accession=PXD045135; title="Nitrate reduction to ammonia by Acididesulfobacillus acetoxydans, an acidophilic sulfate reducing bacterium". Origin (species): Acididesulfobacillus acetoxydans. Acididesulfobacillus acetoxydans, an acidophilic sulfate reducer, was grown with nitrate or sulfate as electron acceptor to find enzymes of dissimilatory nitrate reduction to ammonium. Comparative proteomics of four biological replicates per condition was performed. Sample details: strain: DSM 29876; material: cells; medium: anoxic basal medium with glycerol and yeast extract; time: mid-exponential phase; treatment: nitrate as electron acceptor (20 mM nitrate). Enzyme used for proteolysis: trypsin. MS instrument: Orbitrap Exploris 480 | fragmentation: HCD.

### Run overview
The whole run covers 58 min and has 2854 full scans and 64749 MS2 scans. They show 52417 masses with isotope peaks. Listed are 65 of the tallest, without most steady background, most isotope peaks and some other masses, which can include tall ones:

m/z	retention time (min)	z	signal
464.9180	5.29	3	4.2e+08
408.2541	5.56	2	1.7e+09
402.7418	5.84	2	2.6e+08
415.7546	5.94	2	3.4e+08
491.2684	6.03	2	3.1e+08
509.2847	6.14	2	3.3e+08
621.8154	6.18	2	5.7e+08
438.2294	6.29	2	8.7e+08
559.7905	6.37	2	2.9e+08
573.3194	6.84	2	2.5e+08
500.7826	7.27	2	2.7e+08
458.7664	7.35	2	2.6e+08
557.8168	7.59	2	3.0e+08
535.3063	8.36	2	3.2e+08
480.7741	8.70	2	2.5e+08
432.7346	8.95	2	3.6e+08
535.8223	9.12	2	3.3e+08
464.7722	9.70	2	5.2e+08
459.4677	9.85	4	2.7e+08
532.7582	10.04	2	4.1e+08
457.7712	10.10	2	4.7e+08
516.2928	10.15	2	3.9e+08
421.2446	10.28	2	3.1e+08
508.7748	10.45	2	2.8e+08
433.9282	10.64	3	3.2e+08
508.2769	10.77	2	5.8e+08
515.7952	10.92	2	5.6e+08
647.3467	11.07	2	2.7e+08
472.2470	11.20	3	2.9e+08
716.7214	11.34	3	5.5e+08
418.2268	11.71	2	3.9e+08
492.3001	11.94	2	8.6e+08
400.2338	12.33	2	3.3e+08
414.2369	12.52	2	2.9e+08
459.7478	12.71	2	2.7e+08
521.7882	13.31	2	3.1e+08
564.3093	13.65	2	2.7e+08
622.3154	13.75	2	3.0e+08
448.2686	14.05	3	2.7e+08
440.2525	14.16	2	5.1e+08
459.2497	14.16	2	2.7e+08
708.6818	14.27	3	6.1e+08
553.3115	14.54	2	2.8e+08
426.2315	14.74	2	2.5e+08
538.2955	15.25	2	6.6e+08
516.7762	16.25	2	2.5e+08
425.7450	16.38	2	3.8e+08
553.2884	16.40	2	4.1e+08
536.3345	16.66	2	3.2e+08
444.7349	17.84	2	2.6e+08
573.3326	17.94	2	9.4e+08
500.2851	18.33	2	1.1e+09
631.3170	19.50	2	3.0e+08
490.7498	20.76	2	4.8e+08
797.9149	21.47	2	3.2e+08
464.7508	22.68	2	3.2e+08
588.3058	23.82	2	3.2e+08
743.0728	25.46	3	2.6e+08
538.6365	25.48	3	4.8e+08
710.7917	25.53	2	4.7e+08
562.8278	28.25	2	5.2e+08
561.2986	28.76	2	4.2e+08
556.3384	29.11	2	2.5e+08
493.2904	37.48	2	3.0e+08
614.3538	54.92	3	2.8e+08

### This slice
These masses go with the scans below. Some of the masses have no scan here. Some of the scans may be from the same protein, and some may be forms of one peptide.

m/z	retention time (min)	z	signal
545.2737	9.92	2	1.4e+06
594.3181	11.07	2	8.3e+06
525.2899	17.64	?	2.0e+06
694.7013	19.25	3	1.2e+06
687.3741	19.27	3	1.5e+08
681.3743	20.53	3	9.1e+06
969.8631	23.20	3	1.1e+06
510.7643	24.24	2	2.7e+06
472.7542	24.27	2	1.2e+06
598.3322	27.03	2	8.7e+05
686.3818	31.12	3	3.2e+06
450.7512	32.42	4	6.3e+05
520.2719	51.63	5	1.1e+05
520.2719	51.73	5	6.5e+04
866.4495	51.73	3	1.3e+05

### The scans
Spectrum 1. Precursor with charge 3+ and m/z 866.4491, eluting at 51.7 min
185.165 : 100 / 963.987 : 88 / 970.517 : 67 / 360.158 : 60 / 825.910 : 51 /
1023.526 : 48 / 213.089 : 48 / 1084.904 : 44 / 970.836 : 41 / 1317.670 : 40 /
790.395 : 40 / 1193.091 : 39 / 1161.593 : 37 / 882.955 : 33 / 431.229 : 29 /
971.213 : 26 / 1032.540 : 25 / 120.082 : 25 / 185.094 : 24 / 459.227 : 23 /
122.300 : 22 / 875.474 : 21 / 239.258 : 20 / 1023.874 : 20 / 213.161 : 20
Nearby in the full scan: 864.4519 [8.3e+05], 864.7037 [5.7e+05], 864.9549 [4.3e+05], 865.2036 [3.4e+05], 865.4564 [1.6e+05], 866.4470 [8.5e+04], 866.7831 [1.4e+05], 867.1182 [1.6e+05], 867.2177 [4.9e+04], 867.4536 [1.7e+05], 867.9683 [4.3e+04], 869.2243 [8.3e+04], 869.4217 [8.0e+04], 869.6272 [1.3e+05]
Shortlist: {"VLPDFVYLAFDGVESAEEAEKLR": 0.90}
Explained peaks: a2+ at 185.165 | y17++ at 963.987 | internal PDF at 360.158 | y15++ at 825.910 | internal PD at 213.089 | y12+ at 1317.670 | y14++ at 790.395 | y21++ at 1193.091 | y10+ at 1161.593 | y9+ at 1032.540 | imm(F) at 120.082 | internal PD-CO at 185.094 | internal PDFV at 459.227 | b2+ at 213.161

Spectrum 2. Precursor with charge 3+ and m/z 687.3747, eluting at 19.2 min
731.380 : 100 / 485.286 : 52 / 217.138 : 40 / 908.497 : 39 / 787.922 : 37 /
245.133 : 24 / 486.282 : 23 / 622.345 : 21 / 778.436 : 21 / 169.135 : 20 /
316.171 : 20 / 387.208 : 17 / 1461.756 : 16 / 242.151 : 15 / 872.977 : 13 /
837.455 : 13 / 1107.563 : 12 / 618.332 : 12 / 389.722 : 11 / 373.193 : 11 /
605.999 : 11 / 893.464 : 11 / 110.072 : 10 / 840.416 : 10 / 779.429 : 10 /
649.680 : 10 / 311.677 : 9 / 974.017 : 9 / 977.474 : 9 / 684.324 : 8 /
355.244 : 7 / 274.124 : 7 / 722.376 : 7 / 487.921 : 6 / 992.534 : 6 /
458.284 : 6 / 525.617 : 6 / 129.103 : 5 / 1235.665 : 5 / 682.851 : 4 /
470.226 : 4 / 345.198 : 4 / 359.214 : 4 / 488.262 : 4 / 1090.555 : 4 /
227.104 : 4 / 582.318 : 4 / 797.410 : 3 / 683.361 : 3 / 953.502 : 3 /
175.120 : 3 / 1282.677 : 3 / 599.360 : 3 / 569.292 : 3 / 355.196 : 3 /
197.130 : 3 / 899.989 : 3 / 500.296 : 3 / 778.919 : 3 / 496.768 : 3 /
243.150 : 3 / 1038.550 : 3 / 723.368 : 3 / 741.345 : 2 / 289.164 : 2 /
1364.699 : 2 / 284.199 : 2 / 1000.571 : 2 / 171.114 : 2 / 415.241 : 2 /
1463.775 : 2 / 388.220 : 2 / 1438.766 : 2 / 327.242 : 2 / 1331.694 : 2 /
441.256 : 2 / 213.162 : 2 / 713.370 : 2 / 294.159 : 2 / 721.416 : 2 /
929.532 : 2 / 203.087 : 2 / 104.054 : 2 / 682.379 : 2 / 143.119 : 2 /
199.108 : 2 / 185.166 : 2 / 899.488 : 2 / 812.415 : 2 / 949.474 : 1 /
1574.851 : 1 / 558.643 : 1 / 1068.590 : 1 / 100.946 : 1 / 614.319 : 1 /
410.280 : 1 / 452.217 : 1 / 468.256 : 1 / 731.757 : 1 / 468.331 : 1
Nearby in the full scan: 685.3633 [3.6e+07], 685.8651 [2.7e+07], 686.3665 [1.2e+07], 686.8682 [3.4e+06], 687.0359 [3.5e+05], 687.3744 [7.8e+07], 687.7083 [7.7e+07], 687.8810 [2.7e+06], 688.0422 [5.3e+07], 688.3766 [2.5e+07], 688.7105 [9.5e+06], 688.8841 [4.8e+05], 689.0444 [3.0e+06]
Shortlist: {"IMAAVLPEKDVDGVHPVNR": 0.99}
Explained peaks: y13++ at 731.380 | y4+ at 485.286 | a2+ at 217.138 | y17++ at 908.497 | y14++ at 787.922 | b2+ at 245.133 | b5+ at 486.282 | y5+ at 622.345 | y7+ at 778.436 | internal PV-CO at 169.135 | b3+ at 316.171 | b4+ at 387.208 | y13+ at 1461.756 | internal AAV at 242.151 | y16++ at 872.977 | y15++ at 837.455 | y10+ at 1107.563 | y11++ at 618.332 | y7++ at 389.722 | internal MAAV at 373.193 | y17+++ at 605.999 | y8+ at 893.464 | imm(H) at 110.072 | y18+++ at 649.680 | y5++ at 311.677 | y18++ at 974.017 | internal PEKDVD at 684.324 | internal MAA at 274.124 | y13-H2O++ at 722.376 | y9+ at 992.534 | a5+ at 458.284 | y11+ at 1235.665 | y12++ at 682.851 | internal PEKD at 470.226 | a4+ at 359.214 | y9-NH3++ at 488.262 | internal PE at 227.104 | y16+++ at 582.318 | y1+ at 175.120 | b12+ at 1282.677 | b6+ at 599.360 | internal PV at 197.130 | y17-NH3++ at 899.989 | y14-H2O++ at 778.919 | y9++ at 496.768 | y4++ at 243.150 | y2+ at 289.164 | y12+ at 1364.699 | internal AVL at 284.199 | internal AV at 171.114 | b14+ at 1438.766 | internal VL at 213.162 | internal GVH at 294.159 | y6+ at 721.416 | internal MA at 203.087 | imm(M) at 104.054 | internal AV-CO at 143.119 | internal PE-CO at 199.108 | internal VL-CO at 185.166 | y17-H2O++ at 899.488 | y14+ at 1574.851 | b10+ at 1068.590 | y4-NH3+ at 468.256

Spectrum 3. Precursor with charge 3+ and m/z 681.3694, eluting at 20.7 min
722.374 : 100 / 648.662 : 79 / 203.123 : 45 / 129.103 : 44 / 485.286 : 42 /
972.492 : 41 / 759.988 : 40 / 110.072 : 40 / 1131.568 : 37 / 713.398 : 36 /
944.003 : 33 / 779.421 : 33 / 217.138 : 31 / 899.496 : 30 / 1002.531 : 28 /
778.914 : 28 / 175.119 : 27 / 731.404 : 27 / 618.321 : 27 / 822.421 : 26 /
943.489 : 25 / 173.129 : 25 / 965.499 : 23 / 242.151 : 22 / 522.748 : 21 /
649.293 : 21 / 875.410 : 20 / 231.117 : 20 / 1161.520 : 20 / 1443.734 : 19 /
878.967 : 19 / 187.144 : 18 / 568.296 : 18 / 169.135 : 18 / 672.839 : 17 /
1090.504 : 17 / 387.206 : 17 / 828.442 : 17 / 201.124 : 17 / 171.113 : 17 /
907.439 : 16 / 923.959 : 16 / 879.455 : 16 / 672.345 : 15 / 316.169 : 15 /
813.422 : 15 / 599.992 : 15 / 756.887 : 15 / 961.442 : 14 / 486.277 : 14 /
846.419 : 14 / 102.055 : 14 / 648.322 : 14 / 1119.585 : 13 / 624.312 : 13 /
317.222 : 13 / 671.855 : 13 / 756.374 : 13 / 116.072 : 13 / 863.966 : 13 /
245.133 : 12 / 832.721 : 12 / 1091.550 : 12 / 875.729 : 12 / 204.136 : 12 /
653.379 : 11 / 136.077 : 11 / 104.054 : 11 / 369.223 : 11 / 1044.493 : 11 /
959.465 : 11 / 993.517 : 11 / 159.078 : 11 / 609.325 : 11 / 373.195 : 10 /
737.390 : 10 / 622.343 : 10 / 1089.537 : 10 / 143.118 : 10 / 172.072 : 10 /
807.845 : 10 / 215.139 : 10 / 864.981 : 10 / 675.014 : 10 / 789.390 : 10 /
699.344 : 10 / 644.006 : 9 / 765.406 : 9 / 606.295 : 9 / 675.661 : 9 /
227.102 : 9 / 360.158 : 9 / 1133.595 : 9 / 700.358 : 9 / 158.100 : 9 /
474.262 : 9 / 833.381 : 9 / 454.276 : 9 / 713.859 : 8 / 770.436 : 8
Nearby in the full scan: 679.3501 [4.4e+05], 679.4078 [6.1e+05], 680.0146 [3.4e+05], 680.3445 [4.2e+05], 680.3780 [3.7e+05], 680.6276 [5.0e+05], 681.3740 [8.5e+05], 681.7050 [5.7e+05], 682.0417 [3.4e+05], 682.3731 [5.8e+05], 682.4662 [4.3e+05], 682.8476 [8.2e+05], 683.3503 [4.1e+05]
Shortlist: {"IMAAVLPEKD[Dehydrated]VDGVHPVNR": 0.45, "IMAAVLPEKDVD[Dehydrated]GVHPVNR": 0.40}
The fragments leave the site open.
Explained peaks for the leading candidate: y13++ at 722.374 | y4+ at 485.286 | imm(H) at 110.072 | b15++ at 779.421 | a2+ at 217.138 | y17++ at 899.496 | y14++ at 778.914 | y1+ at 175.119 | internal AAV at 242.151 | y13+ at 1443.734 | b4+ at 387.206 | y15++ at 828.442 | b3+ at 316.169 | y17+++ at 599.992 | b5+ at 486.277 | imm(E) at 102.055 | b12-NH3++ at 624.312 | y16++ at 863.966 | b2+ at 245.133 | imm(M) at 104.054 | y11++ at 609.325 | y5+ at 622.343 | y10+ at 1089.537 | y13-NH3++ at 713.859

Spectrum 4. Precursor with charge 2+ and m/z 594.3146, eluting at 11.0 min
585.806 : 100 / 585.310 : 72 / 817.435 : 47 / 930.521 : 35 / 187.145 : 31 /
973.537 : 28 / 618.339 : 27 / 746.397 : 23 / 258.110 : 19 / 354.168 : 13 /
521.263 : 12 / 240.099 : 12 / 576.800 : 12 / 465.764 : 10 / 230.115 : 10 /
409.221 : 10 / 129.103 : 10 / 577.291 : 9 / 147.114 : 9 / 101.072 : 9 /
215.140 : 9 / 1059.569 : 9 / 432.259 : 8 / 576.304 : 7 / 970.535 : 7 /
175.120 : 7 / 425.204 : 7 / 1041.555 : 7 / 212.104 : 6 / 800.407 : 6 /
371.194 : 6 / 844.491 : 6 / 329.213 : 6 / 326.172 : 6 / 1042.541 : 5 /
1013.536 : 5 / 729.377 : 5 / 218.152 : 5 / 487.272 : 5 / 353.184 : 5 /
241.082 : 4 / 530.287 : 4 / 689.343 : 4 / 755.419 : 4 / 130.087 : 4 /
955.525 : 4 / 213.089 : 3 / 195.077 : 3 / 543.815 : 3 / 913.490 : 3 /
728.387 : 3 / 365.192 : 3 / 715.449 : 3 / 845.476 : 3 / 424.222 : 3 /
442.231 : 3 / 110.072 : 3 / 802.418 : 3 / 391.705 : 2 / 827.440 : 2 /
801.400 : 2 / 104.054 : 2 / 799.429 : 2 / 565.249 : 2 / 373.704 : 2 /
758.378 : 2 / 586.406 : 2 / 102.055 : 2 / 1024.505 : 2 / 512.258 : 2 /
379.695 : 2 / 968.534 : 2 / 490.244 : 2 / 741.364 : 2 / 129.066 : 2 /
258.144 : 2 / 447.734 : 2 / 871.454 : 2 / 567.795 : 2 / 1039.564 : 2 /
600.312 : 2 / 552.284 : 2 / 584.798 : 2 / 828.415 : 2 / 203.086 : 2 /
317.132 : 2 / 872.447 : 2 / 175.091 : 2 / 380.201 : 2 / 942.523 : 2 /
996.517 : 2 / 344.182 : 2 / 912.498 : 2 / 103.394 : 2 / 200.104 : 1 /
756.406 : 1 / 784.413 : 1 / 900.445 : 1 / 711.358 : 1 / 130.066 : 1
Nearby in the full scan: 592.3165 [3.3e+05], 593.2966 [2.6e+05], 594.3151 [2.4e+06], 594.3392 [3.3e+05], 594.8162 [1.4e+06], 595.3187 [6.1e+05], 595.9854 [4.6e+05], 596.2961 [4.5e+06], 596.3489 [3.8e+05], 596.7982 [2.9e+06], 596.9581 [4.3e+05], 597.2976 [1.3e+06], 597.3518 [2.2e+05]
Shortlist: {"QEIAQWREK": 0.99}
Explained peaks: prec-NH3++ at 585.806 | prec-H2O++ at 585.310 | y6+ at 817.435 | y7+ at 930.521 | y4+ at 618.339 | y5+ at 746.397 | b2+ at 258.110 | b3-NH3+ at 354.168 | b8++ at 521.263 | b2-H2O+ at 240.099 | y7++ at 465.764 | a2+ at 230.115 | y6++ at 409.221 | y1-H2O+ at 129.103 | y1+ at 147.114 | a1+ at 101.072 | y8+ at 1059.569 | y3+ at 432.259 | b4-NH3+ at 425.204 | y8-H2O+ at 1041.555 | y6-NH3+ at 800.407 | b3+ at 371.194 | y8-NH3+ at 1042.541 | y5-NH3+ at 729.377 | b3-H2O+ at 353.184 | b2-NH3+ at 241.082 | y8++ at 530.287 | y1-NH3+ at 130.087 | y7-NH3+ at 913.490 | y5-H2O+ at 728.387 | y5-NH3++ at 365.192 | b4-H2O+ at 424.222 | b4+ at 442.231 | y6-H2O+ at 799.429 | y5++ at 373.704 | imm(E) at 102.055 | b8-H2O++ at 512.258 | y2-H2O+ at 258.144 | b7-H2O++ at 447.734 | b5-H2O+ at 552.284 | internal AQ at 200.104

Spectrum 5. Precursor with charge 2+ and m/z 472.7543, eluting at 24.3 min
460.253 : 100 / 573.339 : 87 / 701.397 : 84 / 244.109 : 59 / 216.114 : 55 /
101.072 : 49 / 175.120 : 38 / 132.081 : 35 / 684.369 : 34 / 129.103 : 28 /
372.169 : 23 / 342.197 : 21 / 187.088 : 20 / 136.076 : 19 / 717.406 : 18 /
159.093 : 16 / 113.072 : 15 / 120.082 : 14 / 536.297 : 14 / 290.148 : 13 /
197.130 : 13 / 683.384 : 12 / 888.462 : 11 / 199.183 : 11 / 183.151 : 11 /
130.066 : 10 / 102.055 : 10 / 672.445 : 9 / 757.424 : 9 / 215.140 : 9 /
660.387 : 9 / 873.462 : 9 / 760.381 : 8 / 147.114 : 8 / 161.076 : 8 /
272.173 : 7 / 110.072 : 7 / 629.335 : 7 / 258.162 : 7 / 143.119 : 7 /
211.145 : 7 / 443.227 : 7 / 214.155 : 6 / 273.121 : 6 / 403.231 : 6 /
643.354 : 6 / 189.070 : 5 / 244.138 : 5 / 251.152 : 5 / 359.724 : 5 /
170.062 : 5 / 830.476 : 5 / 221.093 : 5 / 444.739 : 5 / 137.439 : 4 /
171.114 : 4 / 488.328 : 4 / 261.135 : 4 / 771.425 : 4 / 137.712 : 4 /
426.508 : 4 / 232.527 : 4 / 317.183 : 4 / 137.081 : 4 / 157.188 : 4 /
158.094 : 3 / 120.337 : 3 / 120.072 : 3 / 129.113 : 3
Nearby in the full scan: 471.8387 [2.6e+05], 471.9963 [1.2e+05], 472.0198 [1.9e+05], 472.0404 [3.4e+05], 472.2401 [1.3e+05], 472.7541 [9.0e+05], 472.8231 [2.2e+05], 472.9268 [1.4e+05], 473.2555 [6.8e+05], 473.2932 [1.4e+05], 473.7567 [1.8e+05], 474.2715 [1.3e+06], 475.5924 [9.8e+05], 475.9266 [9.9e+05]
Shortlist: {"GWQIGIDR": 0.99}
Explained peaks: y4+ at 460.253 | y5+ at 573.339 | y6+ at 701.397 | b2+ at 244.109 | a2+ at 216.114 | imm(Q) at 101.072 | y1+ at 175.120 | y6-NH3+ at 684.369 | b3+ at 372.169 | y6-H2O++ at 342.197 | imm(W) at 159.093 | y2+ at 290.148 | y6-H2O+ at 683.384 | internal IG-CO at 143.119 | y4-NH3+ at 443.227 | y2-NH3+ at 273.121 | y3+ at 403.231 | internal IG at 171.114 | y1-NH3+ at 158.094 | imm(R) at 129.113

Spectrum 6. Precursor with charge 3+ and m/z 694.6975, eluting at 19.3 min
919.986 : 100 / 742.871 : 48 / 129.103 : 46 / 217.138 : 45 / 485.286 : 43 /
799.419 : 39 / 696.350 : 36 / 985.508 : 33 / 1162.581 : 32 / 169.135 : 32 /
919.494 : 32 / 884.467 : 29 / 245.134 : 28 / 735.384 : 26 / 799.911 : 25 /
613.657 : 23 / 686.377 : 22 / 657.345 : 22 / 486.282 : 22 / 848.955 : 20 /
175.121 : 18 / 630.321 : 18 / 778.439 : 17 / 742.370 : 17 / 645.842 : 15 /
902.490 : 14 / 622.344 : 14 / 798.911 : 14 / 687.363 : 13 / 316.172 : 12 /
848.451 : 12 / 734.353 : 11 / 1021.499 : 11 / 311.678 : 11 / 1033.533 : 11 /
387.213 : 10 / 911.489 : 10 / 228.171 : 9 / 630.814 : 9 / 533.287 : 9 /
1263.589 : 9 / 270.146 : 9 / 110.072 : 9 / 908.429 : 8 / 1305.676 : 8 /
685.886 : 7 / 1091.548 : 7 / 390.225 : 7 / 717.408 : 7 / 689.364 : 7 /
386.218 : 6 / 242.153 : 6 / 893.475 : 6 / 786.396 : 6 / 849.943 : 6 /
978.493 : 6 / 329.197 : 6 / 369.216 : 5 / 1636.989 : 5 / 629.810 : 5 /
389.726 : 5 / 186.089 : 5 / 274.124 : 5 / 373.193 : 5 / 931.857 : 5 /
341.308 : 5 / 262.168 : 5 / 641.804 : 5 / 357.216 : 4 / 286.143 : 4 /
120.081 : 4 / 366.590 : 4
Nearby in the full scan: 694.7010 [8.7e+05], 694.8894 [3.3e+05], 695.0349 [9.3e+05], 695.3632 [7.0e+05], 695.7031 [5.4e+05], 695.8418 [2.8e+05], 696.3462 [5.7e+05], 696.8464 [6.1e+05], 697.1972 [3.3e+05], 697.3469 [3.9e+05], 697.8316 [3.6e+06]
Against scan 2, the neutral mass is about 21.97 Da heavier. The peaks in common include scan 2's b5+, y1+, y4+, y5+, y5++, y7+, y7++ and y8+. Shifted by that mass, divided by the ion's charge: scan 2's y13++ to 742.370, y14++ to 798.911, y15++ to 848.451, y17++ to 919.494.
Shortlist: {"IMAAVLPEKDVDGVHPVNR + a sodium ion in place of a proton (+21.982 Da) (site open)": 0.90}
Explained peaks: a2+ at 217.138 | y4+ at 485.286 | b15++ at 799.419 | y17++ at 919.494 | b2+ at 245.134 | b5+ at 486.282 | y15++ M+1 at 848.955 | y1+ at 175.121 | y7+ at 778.439 | y13++ at 742.370 | y5+ at 622.344 | y14++ at 798.911 | b3+ at 316.172 | y15++ at 848.451 | y5++ at 311.678 | b4+ at 387.213 | imm(H) at 110.072 | internal AAV at 242.153 | y8+ at 893.475 | y7++ at 389.726 | internal MAA at 274.124 | internal MAAV at 373.193

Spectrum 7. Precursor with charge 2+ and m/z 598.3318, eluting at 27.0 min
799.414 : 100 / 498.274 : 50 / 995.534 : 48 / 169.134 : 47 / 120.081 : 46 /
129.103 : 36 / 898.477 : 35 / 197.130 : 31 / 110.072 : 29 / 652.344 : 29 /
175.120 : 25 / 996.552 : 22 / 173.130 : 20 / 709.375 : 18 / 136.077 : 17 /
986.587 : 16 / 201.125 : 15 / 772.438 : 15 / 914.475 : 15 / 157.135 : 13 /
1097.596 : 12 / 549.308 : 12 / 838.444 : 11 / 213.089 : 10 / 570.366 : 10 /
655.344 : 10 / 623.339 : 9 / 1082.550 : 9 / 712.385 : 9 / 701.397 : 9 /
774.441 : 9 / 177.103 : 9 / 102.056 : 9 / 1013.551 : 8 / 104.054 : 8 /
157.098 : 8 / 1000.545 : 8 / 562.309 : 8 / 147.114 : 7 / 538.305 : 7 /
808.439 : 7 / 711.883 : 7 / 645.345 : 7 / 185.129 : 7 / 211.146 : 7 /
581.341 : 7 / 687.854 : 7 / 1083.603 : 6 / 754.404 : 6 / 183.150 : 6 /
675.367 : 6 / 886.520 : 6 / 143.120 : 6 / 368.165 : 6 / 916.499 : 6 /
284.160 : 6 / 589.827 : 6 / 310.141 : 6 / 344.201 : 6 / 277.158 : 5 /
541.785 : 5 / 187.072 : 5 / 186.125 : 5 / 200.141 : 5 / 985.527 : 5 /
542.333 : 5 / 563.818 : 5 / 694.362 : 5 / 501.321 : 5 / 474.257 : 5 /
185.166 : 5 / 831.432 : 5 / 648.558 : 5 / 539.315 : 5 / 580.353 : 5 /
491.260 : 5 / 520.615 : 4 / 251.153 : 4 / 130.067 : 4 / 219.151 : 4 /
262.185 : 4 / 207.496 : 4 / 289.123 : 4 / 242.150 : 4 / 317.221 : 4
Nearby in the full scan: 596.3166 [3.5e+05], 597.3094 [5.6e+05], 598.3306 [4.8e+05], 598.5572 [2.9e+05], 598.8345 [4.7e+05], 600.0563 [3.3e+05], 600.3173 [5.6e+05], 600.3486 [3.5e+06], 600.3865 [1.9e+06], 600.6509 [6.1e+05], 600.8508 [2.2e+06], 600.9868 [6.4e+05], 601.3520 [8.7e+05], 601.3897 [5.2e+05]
Shortlist: {"ISPVFNSLYR": 0.99}
Explained peaks: y6+ at 799.414 | y8++ at 498.274 | y8+ at 995.534 | imm(F) at 120.081 | y7+ at 898.477 | y5+ at 652.344 | y1+ at 175.120 | a2+ at 173.130 | imm(Y) at 136.077 | b2+ at 201.125 | y9+ at 1082.550 | y4+ at 538.305 | internal SPV at 284.160 | prec-NH3++ at 589.827 | internal PVF at 344.201 | y9++ at 541.785

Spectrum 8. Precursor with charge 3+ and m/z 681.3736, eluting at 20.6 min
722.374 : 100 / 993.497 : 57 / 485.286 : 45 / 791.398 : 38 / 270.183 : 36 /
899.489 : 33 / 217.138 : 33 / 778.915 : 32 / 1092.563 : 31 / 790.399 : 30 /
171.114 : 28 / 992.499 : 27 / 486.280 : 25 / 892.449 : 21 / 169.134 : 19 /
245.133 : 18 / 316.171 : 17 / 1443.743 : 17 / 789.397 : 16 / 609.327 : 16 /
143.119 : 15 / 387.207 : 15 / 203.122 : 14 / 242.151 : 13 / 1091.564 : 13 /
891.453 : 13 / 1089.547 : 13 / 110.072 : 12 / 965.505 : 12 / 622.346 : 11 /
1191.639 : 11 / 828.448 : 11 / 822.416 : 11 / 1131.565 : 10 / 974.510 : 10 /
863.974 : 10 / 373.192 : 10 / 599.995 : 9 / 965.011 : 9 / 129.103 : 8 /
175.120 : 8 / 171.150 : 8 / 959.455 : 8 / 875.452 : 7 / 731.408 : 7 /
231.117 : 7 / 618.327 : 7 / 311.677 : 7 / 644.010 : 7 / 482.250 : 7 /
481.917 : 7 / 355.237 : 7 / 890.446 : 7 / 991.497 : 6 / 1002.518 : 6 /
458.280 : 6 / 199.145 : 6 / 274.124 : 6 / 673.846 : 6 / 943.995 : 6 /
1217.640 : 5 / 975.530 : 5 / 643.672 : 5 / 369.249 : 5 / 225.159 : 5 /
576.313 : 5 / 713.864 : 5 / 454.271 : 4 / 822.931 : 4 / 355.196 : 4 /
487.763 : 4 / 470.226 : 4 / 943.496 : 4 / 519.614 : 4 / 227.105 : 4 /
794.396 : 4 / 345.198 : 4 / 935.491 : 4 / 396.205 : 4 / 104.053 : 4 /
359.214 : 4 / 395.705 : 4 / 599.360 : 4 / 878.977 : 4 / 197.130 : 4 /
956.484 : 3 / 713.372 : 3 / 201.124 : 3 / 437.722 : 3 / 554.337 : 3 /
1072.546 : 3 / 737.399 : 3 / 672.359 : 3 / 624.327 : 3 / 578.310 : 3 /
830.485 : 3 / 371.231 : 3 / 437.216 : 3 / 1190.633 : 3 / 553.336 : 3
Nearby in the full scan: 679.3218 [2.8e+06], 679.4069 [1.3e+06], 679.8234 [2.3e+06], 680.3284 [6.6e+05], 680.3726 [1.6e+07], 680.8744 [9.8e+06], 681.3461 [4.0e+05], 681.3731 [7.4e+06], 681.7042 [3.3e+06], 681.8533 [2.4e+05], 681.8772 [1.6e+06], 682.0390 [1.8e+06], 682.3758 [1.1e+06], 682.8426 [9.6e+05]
Against scan 2, the neutral mass is about 18.00 Da lighter. Recurring here: scan 2's b3+, b4+, b5+, b6+, y1+, y4+, y5+ and y5++. Moved by the same mass, divided by the ion's charge: scan 2's y8+ to 875.452, y9++ to 487.763, y10+ to 1089.547, y11+ to 1217.640, y11++ to 609.327.
Shortlist: {"IMAAVLPEKDVD[Dehydrated]GVHPVNR": 0.85}
Explained peaks: y13++ at 722.374 | y4+ at 485.286 | y17++ at 899.489 | a2+ at 217.138 | y14++ at 778.915 | internal AV at 171.114 | b5+ at 486.280 | internal PV-CO at 169.134 | b2+ at 245.133 | b3+ at 316.171 | y13+ at 1443.743 | y11++ at 609.327 | internal AV-CO at 143.119 | b4+ at 387.207 | internal AAV at 242.151 | y10+ at 1089.547 | imm(H) at 110.072 | y18++ M+1 at 965.505 | y5+ at 622.346 | y15++ at 828.448 | y16++ at 863.974 | internal MAAV at 373.192 | y17+++ at 599.995 | y18++ at 965.011 | y1+ at 175.120 | y8+ at 875.452 | y5++ at 311.677 | y18+++ M+1 at 644.010 | internal AAVL at 355.237 | a5+ at 458.280 | internal MAA at 274.124 | y12++ at 673.846 | y11+ at 1217.640 | y18+++ at 643.672 | y16+++ at 576.313 | y13-NH3++ at 713.864 | internal PEK at 355.196 | y9++ at 487.763 | internal PEKD at 470.226 | internal PE at 227.105 | imm(M) at 104.053 | a4+ at 359.214 | b6+ at 599.360 | internal PV at 197.130 | y13-H2O++ at 713.372 | b12-NH3++ at 624.327

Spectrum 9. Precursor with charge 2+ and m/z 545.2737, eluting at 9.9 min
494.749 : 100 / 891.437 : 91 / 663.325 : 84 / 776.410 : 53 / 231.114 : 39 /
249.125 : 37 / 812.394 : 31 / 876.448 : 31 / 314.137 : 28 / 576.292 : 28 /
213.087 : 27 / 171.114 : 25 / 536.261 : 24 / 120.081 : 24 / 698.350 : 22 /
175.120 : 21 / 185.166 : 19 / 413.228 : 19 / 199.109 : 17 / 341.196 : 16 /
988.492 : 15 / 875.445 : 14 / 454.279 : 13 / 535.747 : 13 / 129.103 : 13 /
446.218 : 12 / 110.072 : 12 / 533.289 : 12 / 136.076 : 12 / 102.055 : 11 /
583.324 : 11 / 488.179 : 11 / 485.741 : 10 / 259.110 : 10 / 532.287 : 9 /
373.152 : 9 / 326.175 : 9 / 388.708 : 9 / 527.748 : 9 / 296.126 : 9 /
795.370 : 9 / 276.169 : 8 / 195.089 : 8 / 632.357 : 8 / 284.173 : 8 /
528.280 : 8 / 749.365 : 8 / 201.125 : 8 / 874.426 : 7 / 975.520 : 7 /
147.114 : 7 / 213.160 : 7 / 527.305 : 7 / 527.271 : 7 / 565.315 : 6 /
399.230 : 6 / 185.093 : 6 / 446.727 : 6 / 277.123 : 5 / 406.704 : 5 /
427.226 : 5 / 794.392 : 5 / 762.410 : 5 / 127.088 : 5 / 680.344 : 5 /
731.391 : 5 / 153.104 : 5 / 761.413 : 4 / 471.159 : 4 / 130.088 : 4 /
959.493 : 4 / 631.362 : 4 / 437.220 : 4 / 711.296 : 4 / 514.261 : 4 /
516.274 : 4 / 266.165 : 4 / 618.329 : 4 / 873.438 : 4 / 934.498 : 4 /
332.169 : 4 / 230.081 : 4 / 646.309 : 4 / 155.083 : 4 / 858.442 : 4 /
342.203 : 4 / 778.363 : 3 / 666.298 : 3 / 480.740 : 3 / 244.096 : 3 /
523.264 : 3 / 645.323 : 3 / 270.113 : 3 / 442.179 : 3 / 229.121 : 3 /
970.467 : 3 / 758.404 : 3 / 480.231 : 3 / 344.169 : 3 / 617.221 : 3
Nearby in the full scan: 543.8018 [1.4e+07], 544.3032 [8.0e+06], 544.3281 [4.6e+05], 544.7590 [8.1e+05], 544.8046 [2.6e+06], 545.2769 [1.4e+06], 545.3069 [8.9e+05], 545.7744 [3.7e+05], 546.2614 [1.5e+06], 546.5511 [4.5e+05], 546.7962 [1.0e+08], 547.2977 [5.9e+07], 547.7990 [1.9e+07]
Shortlist: {"TPDLSYHTR": 0.99}
Explained peaks: y8++ at 494.749 | y7+ at 891.437 | y5+ at 663.325 | y6+ at 776.410 | b3+ at 314.137 | y4+ at 576.292 | internal PD at 213.087 | a2+ at 171.114 | y1+ at 175.120 | y3+ at 413.228 | b2+ at 199.109 | y8+ at 988.492 | y7++ at 446.218 | imm(H) at 110.072 | imm(Y) at 136.076 | y8-H2O++ at 485.741 | internal PDL at 326.175 | y6++ at 388.708 | b3-H2O+ at 296.126 | y2+ at 276.169 | internal LS at 201.125 | internal PD-CO at 185.093 | b4+ at 427.226 | y7-H2O++ at 437.220 | y5++ at 332.169 | internal DL at 229.121 | y6-H2O+ at 758.404

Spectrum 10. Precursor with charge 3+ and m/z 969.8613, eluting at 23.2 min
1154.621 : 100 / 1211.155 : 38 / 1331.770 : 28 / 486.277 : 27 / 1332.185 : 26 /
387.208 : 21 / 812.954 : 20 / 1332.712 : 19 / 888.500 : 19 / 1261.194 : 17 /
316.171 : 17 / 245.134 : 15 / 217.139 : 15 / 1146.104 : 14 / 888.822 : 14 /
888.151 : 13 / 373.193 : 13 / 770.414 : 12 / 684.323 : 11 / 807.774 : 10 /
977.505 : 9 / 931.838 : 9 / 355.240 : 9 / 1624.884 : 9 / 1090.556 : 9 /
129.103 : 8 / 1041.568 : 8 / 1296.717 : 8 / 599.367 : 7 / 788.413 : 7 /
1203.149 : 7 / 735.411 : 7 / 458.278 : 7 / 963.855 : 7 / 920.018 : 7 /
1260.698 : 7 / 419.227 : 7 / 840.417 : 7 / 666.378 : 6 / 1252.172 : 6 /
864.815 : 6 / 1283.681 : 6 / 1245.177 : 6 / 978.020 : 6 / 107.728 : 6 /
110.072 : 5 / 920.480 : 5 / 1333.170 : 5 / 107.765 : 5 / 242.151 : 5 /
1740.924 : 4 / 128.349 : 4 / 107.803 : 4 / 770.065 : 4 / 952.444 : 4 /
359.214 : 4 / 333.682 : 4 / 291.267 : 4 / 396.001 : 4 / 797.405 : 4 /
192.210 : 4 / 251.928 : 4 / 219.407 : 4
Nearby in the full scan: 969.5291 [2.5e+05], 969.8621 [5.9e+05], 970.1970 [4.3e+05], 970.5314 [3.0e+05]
Shortlist: {"IMAAVLPEKDVDGVHPVNRGYILSGQK as its M+1 isotope": 0.90}
Explained peaks: y21++ at 1154.621 | y22++ at 1211.155 | y12+ at 1331.770 | b5+ at 486.277 | b4+ at 387.208 | y15++ at 812.954 | y23++ M+1 at 1261.194 | b3+ at 316.171 | b2+ at 245.134 | a2+ at 217.139 | y21-NH3++ at 1146.104 | y25+++ at 888.151 | internal MAAV at 373.193 | internal PEKDVD at 684.323 | y18++ at 977.505 | y26+++ at 931.838 | y15+ at 1624.884 | y1-H2O+ at 129.103 | y19++ at 1041.568 | b6+ at 599.367 | b15++ at 788.413 | prec-NH3+++ at 963.855 | y17++ at 920.018 | y23++ at 1260.698 | y4+ at 419.227 | y12++ at 666.378 | y23-NH3++ at 1252.172 | imm(H) at 110.072 | internal AAV at 242.151 | a4+ at 359.214

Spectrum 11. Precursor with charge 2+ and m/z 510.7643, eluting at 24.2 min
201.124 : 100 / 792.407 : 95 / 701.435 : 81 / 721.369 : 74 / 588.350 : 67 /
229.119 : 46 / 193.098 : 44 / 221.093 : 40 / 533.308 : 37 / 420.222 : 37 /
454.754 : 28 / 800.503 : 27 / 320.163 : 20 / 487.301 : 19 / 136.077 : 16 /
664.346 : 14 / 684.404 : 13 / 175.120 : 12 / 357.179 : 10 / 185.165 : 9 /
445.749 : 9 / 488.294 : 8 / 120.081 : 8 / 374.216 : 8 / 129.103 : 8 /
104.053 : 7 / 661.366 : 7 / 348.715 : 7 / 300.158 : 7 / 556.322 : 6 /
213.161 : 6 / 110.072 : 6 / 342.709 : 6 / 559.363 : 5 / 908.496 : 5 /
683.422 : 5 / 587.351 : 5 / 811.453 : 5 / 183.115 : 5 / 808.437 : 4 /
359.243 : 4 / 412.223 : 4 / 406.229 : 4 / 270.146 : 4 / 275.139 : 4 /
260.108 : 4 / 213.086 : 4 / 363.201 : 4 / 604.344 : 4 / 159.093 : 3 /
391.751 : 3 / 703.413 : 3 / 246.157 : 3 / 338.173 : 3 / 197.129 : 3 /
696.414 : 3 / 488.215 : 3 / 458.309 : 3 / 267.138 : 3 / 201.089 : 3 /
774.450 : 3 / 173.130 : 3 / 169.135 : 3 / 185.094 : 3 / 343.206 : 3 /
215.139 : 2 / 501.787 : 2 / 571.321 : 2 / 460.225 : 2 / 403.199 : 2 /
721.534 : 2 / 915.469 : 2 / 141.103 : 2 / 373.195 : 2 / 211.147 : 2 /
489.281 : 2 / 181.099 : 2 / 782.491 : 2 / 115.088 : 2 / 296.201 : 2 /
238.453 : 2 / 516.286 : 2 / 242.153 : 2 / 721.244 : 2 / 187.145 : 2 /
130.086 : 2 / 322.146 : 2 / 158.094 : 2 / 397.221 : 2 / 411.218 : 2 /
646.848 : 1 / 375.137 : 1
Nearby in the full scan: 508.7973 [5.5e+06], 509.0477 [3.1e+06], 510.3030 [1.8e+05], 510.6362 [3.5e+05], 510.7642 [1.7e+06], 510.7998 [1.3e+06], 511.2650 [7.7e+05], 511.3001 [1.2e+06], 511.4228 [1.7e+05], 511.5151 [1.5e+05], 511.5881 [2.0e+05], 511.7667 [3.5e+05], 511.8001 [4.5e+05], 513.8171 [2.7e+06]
Shortlist: {"DLAGMIGTSR": 0.99}
Explained peaks: a2+ at 201.124 | y8+ at 792.407 | y7+ at 721.369 | b2+ at 229.119 | y5+ at 533.308 | y4+ at 420.222 | y6+ at 664.346 | y1+ at 175.120 | b4+ at 357.179 | imm(M) at 104.053 | b3+ at 300.158 | internal AGM at 260.108 | y3+ at 363.201 | b5+ at 488.215 | a5+ at 460.225 | y4-NH3+ at 403.199 | internal LAGM at 373.195 | y5-NH3+ at 516.286 | internal LAG at 242.153 | y1-NH3+ at 158.094
Further peaks fit a co-eluting peptide: GYVLTLQAR [z=2] - b2+ at 221.093 | y2+ at 246.157 | b3+ at 320.163 | y3+ at 374.216 | y4+ at 487.301 | y5+ at 588.350 | y6+ at 701.435 | y7+ at 800.503

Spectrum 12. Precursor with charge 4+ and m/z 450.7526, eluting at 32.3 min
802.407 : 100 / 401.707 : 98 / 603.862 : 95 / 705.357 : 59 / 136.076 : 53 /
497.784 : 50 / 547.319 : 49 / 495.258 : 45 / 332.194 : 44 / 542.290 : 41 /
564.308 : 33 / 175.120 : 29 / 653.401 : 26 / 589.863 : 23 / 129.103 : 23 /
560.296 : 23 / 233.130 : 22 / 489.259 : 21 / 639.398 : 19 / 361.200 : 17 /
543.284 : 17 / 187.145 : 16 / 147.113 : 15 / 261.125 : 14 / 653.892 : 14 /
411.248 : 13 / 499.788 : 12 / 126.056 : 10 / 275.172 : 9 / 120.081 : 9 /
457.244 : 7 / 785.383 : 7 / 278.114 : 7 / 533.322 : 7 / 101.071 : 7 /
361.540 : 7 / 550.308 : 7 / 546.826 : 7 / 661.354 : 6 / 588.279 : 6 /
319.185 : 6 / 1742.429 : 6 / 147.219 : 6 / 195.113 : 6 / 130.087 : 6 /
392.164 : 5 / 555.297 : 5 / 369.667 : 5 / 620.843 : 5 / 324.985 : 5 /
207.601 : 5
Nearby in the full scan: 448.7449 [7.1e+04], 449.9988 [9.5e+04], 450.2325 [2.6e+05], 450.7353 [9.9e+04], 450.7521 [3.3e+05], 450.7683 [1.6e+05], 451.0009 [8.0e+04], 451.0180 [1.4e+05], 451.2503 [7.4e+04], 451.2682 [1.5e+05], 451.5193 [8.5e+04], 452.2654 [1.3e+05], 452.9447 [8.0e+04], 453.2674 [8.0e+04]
Shortlist: {"TLKEEIRQEIAQWR": 0.90}
Explained peaks: b9++ at 564.308 | y1+ at 175.120 | y4+ at 560.296 | y3+ at 489.259 | y2+ at 361.200 | a2+ at 187.145 | b8++ at 499.788 | y6-NH3+ at 785.383 | imm(Q) at 101.071 | b9-H2O++ at 555.297 | b10++ at 620.843

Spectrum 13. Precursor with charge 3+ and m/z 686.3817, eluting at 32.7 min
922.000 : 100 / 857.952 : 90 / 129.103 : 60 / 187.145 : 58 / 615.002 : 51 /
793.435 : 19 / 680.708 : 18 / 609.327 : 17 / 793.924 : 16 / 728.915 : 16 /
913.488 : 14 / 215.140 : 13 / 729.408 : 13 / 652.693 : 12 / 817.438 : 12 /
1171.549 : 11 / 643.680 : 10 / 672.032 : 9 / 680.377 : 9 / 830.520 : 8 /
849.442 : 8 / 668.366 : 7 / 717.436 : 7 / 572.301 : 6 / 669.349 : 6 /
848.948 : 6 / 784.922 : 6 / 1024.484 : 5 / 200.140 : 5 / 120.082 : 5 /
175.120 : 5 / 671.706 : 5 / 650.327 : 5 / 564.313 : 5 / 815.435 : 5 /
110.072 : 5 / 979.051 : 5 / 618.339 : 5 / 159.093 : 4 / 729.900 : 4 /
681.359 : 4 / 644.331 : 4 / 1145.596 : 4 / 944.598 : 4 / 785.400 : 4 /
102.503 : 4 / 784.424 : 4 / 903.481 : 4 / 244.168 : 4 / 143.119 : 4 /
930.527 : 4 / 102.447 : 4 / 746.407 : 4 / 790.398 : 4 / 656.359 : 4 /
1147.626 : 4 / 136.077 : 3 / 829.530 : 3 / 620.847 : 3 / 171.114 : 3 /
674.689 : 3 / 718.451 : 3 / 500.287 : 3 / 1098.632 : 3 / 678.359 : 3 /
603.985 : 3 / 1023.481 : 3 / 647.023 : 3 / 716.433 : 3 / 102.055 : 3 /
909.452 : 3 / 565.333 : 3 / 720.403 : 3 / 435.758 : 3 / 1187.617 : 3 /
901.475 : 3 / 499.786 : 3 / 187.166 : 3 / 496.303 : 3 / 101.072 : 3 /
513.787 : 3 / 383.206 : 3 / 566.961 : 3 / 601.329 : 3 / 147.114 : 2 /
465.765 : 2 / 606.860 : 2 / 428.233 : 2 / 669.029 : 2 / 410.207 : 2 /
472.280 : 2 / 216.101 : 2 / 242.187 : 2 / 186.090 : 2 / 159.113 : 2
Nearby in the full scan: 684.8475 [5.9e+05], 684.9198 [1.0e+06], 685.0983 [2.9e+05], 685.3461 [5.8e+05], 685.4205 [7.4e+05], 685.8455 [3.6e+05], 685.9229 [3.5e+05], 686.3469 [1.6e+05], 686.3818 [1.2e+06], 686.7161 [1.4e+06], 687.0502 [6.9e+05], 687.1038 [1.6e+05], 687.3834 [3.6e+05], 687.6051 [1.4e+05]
Compared with scan 12, this peptide measures about 257.14 Da heavier. Recurring here: scan 12's b8++, b9++ and b10++. Moved by the same mass: that scan's y2+ to 618.339 (y4+ here), y3+ to 746.407 (y5+ here), y4+ to 817.438 (y6+ here).
Shortlist: {"TLKEEIRQEIAQWREK": 0.99}
Explained peaks: y14++ at 922.000 | y13++ at 857.952 | y1-H2O+ at 129.103 | a2+ at 187.145 | y14+++ at 615.002 | y12++ at 793.435 | prec-NH3+++ at 680.708 | y11++ at 728.915 | y7-NH3+ at 913.488 | b2+ at 215.140 | y15+++ at 652.693 | y6+ at 817.438 | prec-H2O+++ at 680.377 | y13-NH3++ at 849.442 | y13+++ at 572.301 | y13-H2O++ at 848.948 | y12-NH3++ at 784.922 | b9++ at 564.313 | y4+ at 618.339 | imm(W) at 159.093 | y12-H2O++ at 784.424 | y7+ at 930.527 | y5+ at 746.407 | b11++ at 656.359 | b10++ at 620.847 | b8++ M+1 at 500.287 | imm(E) at 102.055 | b12++ at 720.403 | b7++ at 435.758 | y9+ at 1187.617 | b8++ at 499.786 | imm(Q) at 101.072 | b5+ at 601.329 | y1+ at 147.114 | y7++ at 465.765 | b4+ at 472.280 | internal LK at 242.187

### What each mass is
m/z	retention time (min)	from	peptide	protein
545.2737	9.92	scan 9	TPDLSYHTR	folD
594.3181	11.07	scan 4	QEIAQWREK	folD
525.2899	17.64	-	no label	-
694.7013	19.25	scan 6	IMAAVLPEKDVDGVHPVNR with a sodium ion in place of a proton (+21.982 Da); the site is not settled	folD
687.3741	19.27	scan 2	IMAAVLPEKDVDGVHPVNR	folD
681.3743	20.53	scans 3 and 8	IMAAVLPEKDVD[Dehydrated]GVHPVNR	folD
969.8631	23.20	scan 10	IMAAVLPEKDVDGVHPVNRGYILSGQK as its M+1 isotope	folD
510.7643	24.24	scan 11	DLAGMIGTSR	RmlC-like jelly roll fold (A0A8S0XBB3)
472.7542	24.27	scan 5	GWQIGIDR	rimM
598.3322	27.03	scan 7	ISPVFNSLYR	Selenium-dependent hydroxylase accessory protein YqeC (A0A8S0W256)
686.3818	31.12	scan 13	TLKEEIRQEIAQWREK	folD
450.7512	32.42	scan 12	TLKEEIRQEIAQWR	folD
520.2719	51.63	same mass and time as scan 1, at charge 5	VLPDFVYLAFDGVESAEEAEKLR	rimM
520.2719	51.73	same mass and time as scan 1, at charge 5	VLPDFVYLAFDGVESAEEAEKLR	rimM
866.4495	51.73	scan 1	VLPDFVYLAFDGVESAEEAEKLR	rimM

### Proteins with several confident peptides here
- Scans 1 and 5: 2 peptides of Ribosome maturation factor RimM (rimM, A0A8S0WHH7). These scans cover residues 55-85 of its 166 residues.
- Scans 2, 3, 4, 6, 8, 9, 10, 12 and 13: 6 peptides of Bifunctional protein FolD (folD, A0A8S0WGR9). These scans cover residues 13-28, 108-134 and 191-199 of its 284 residues.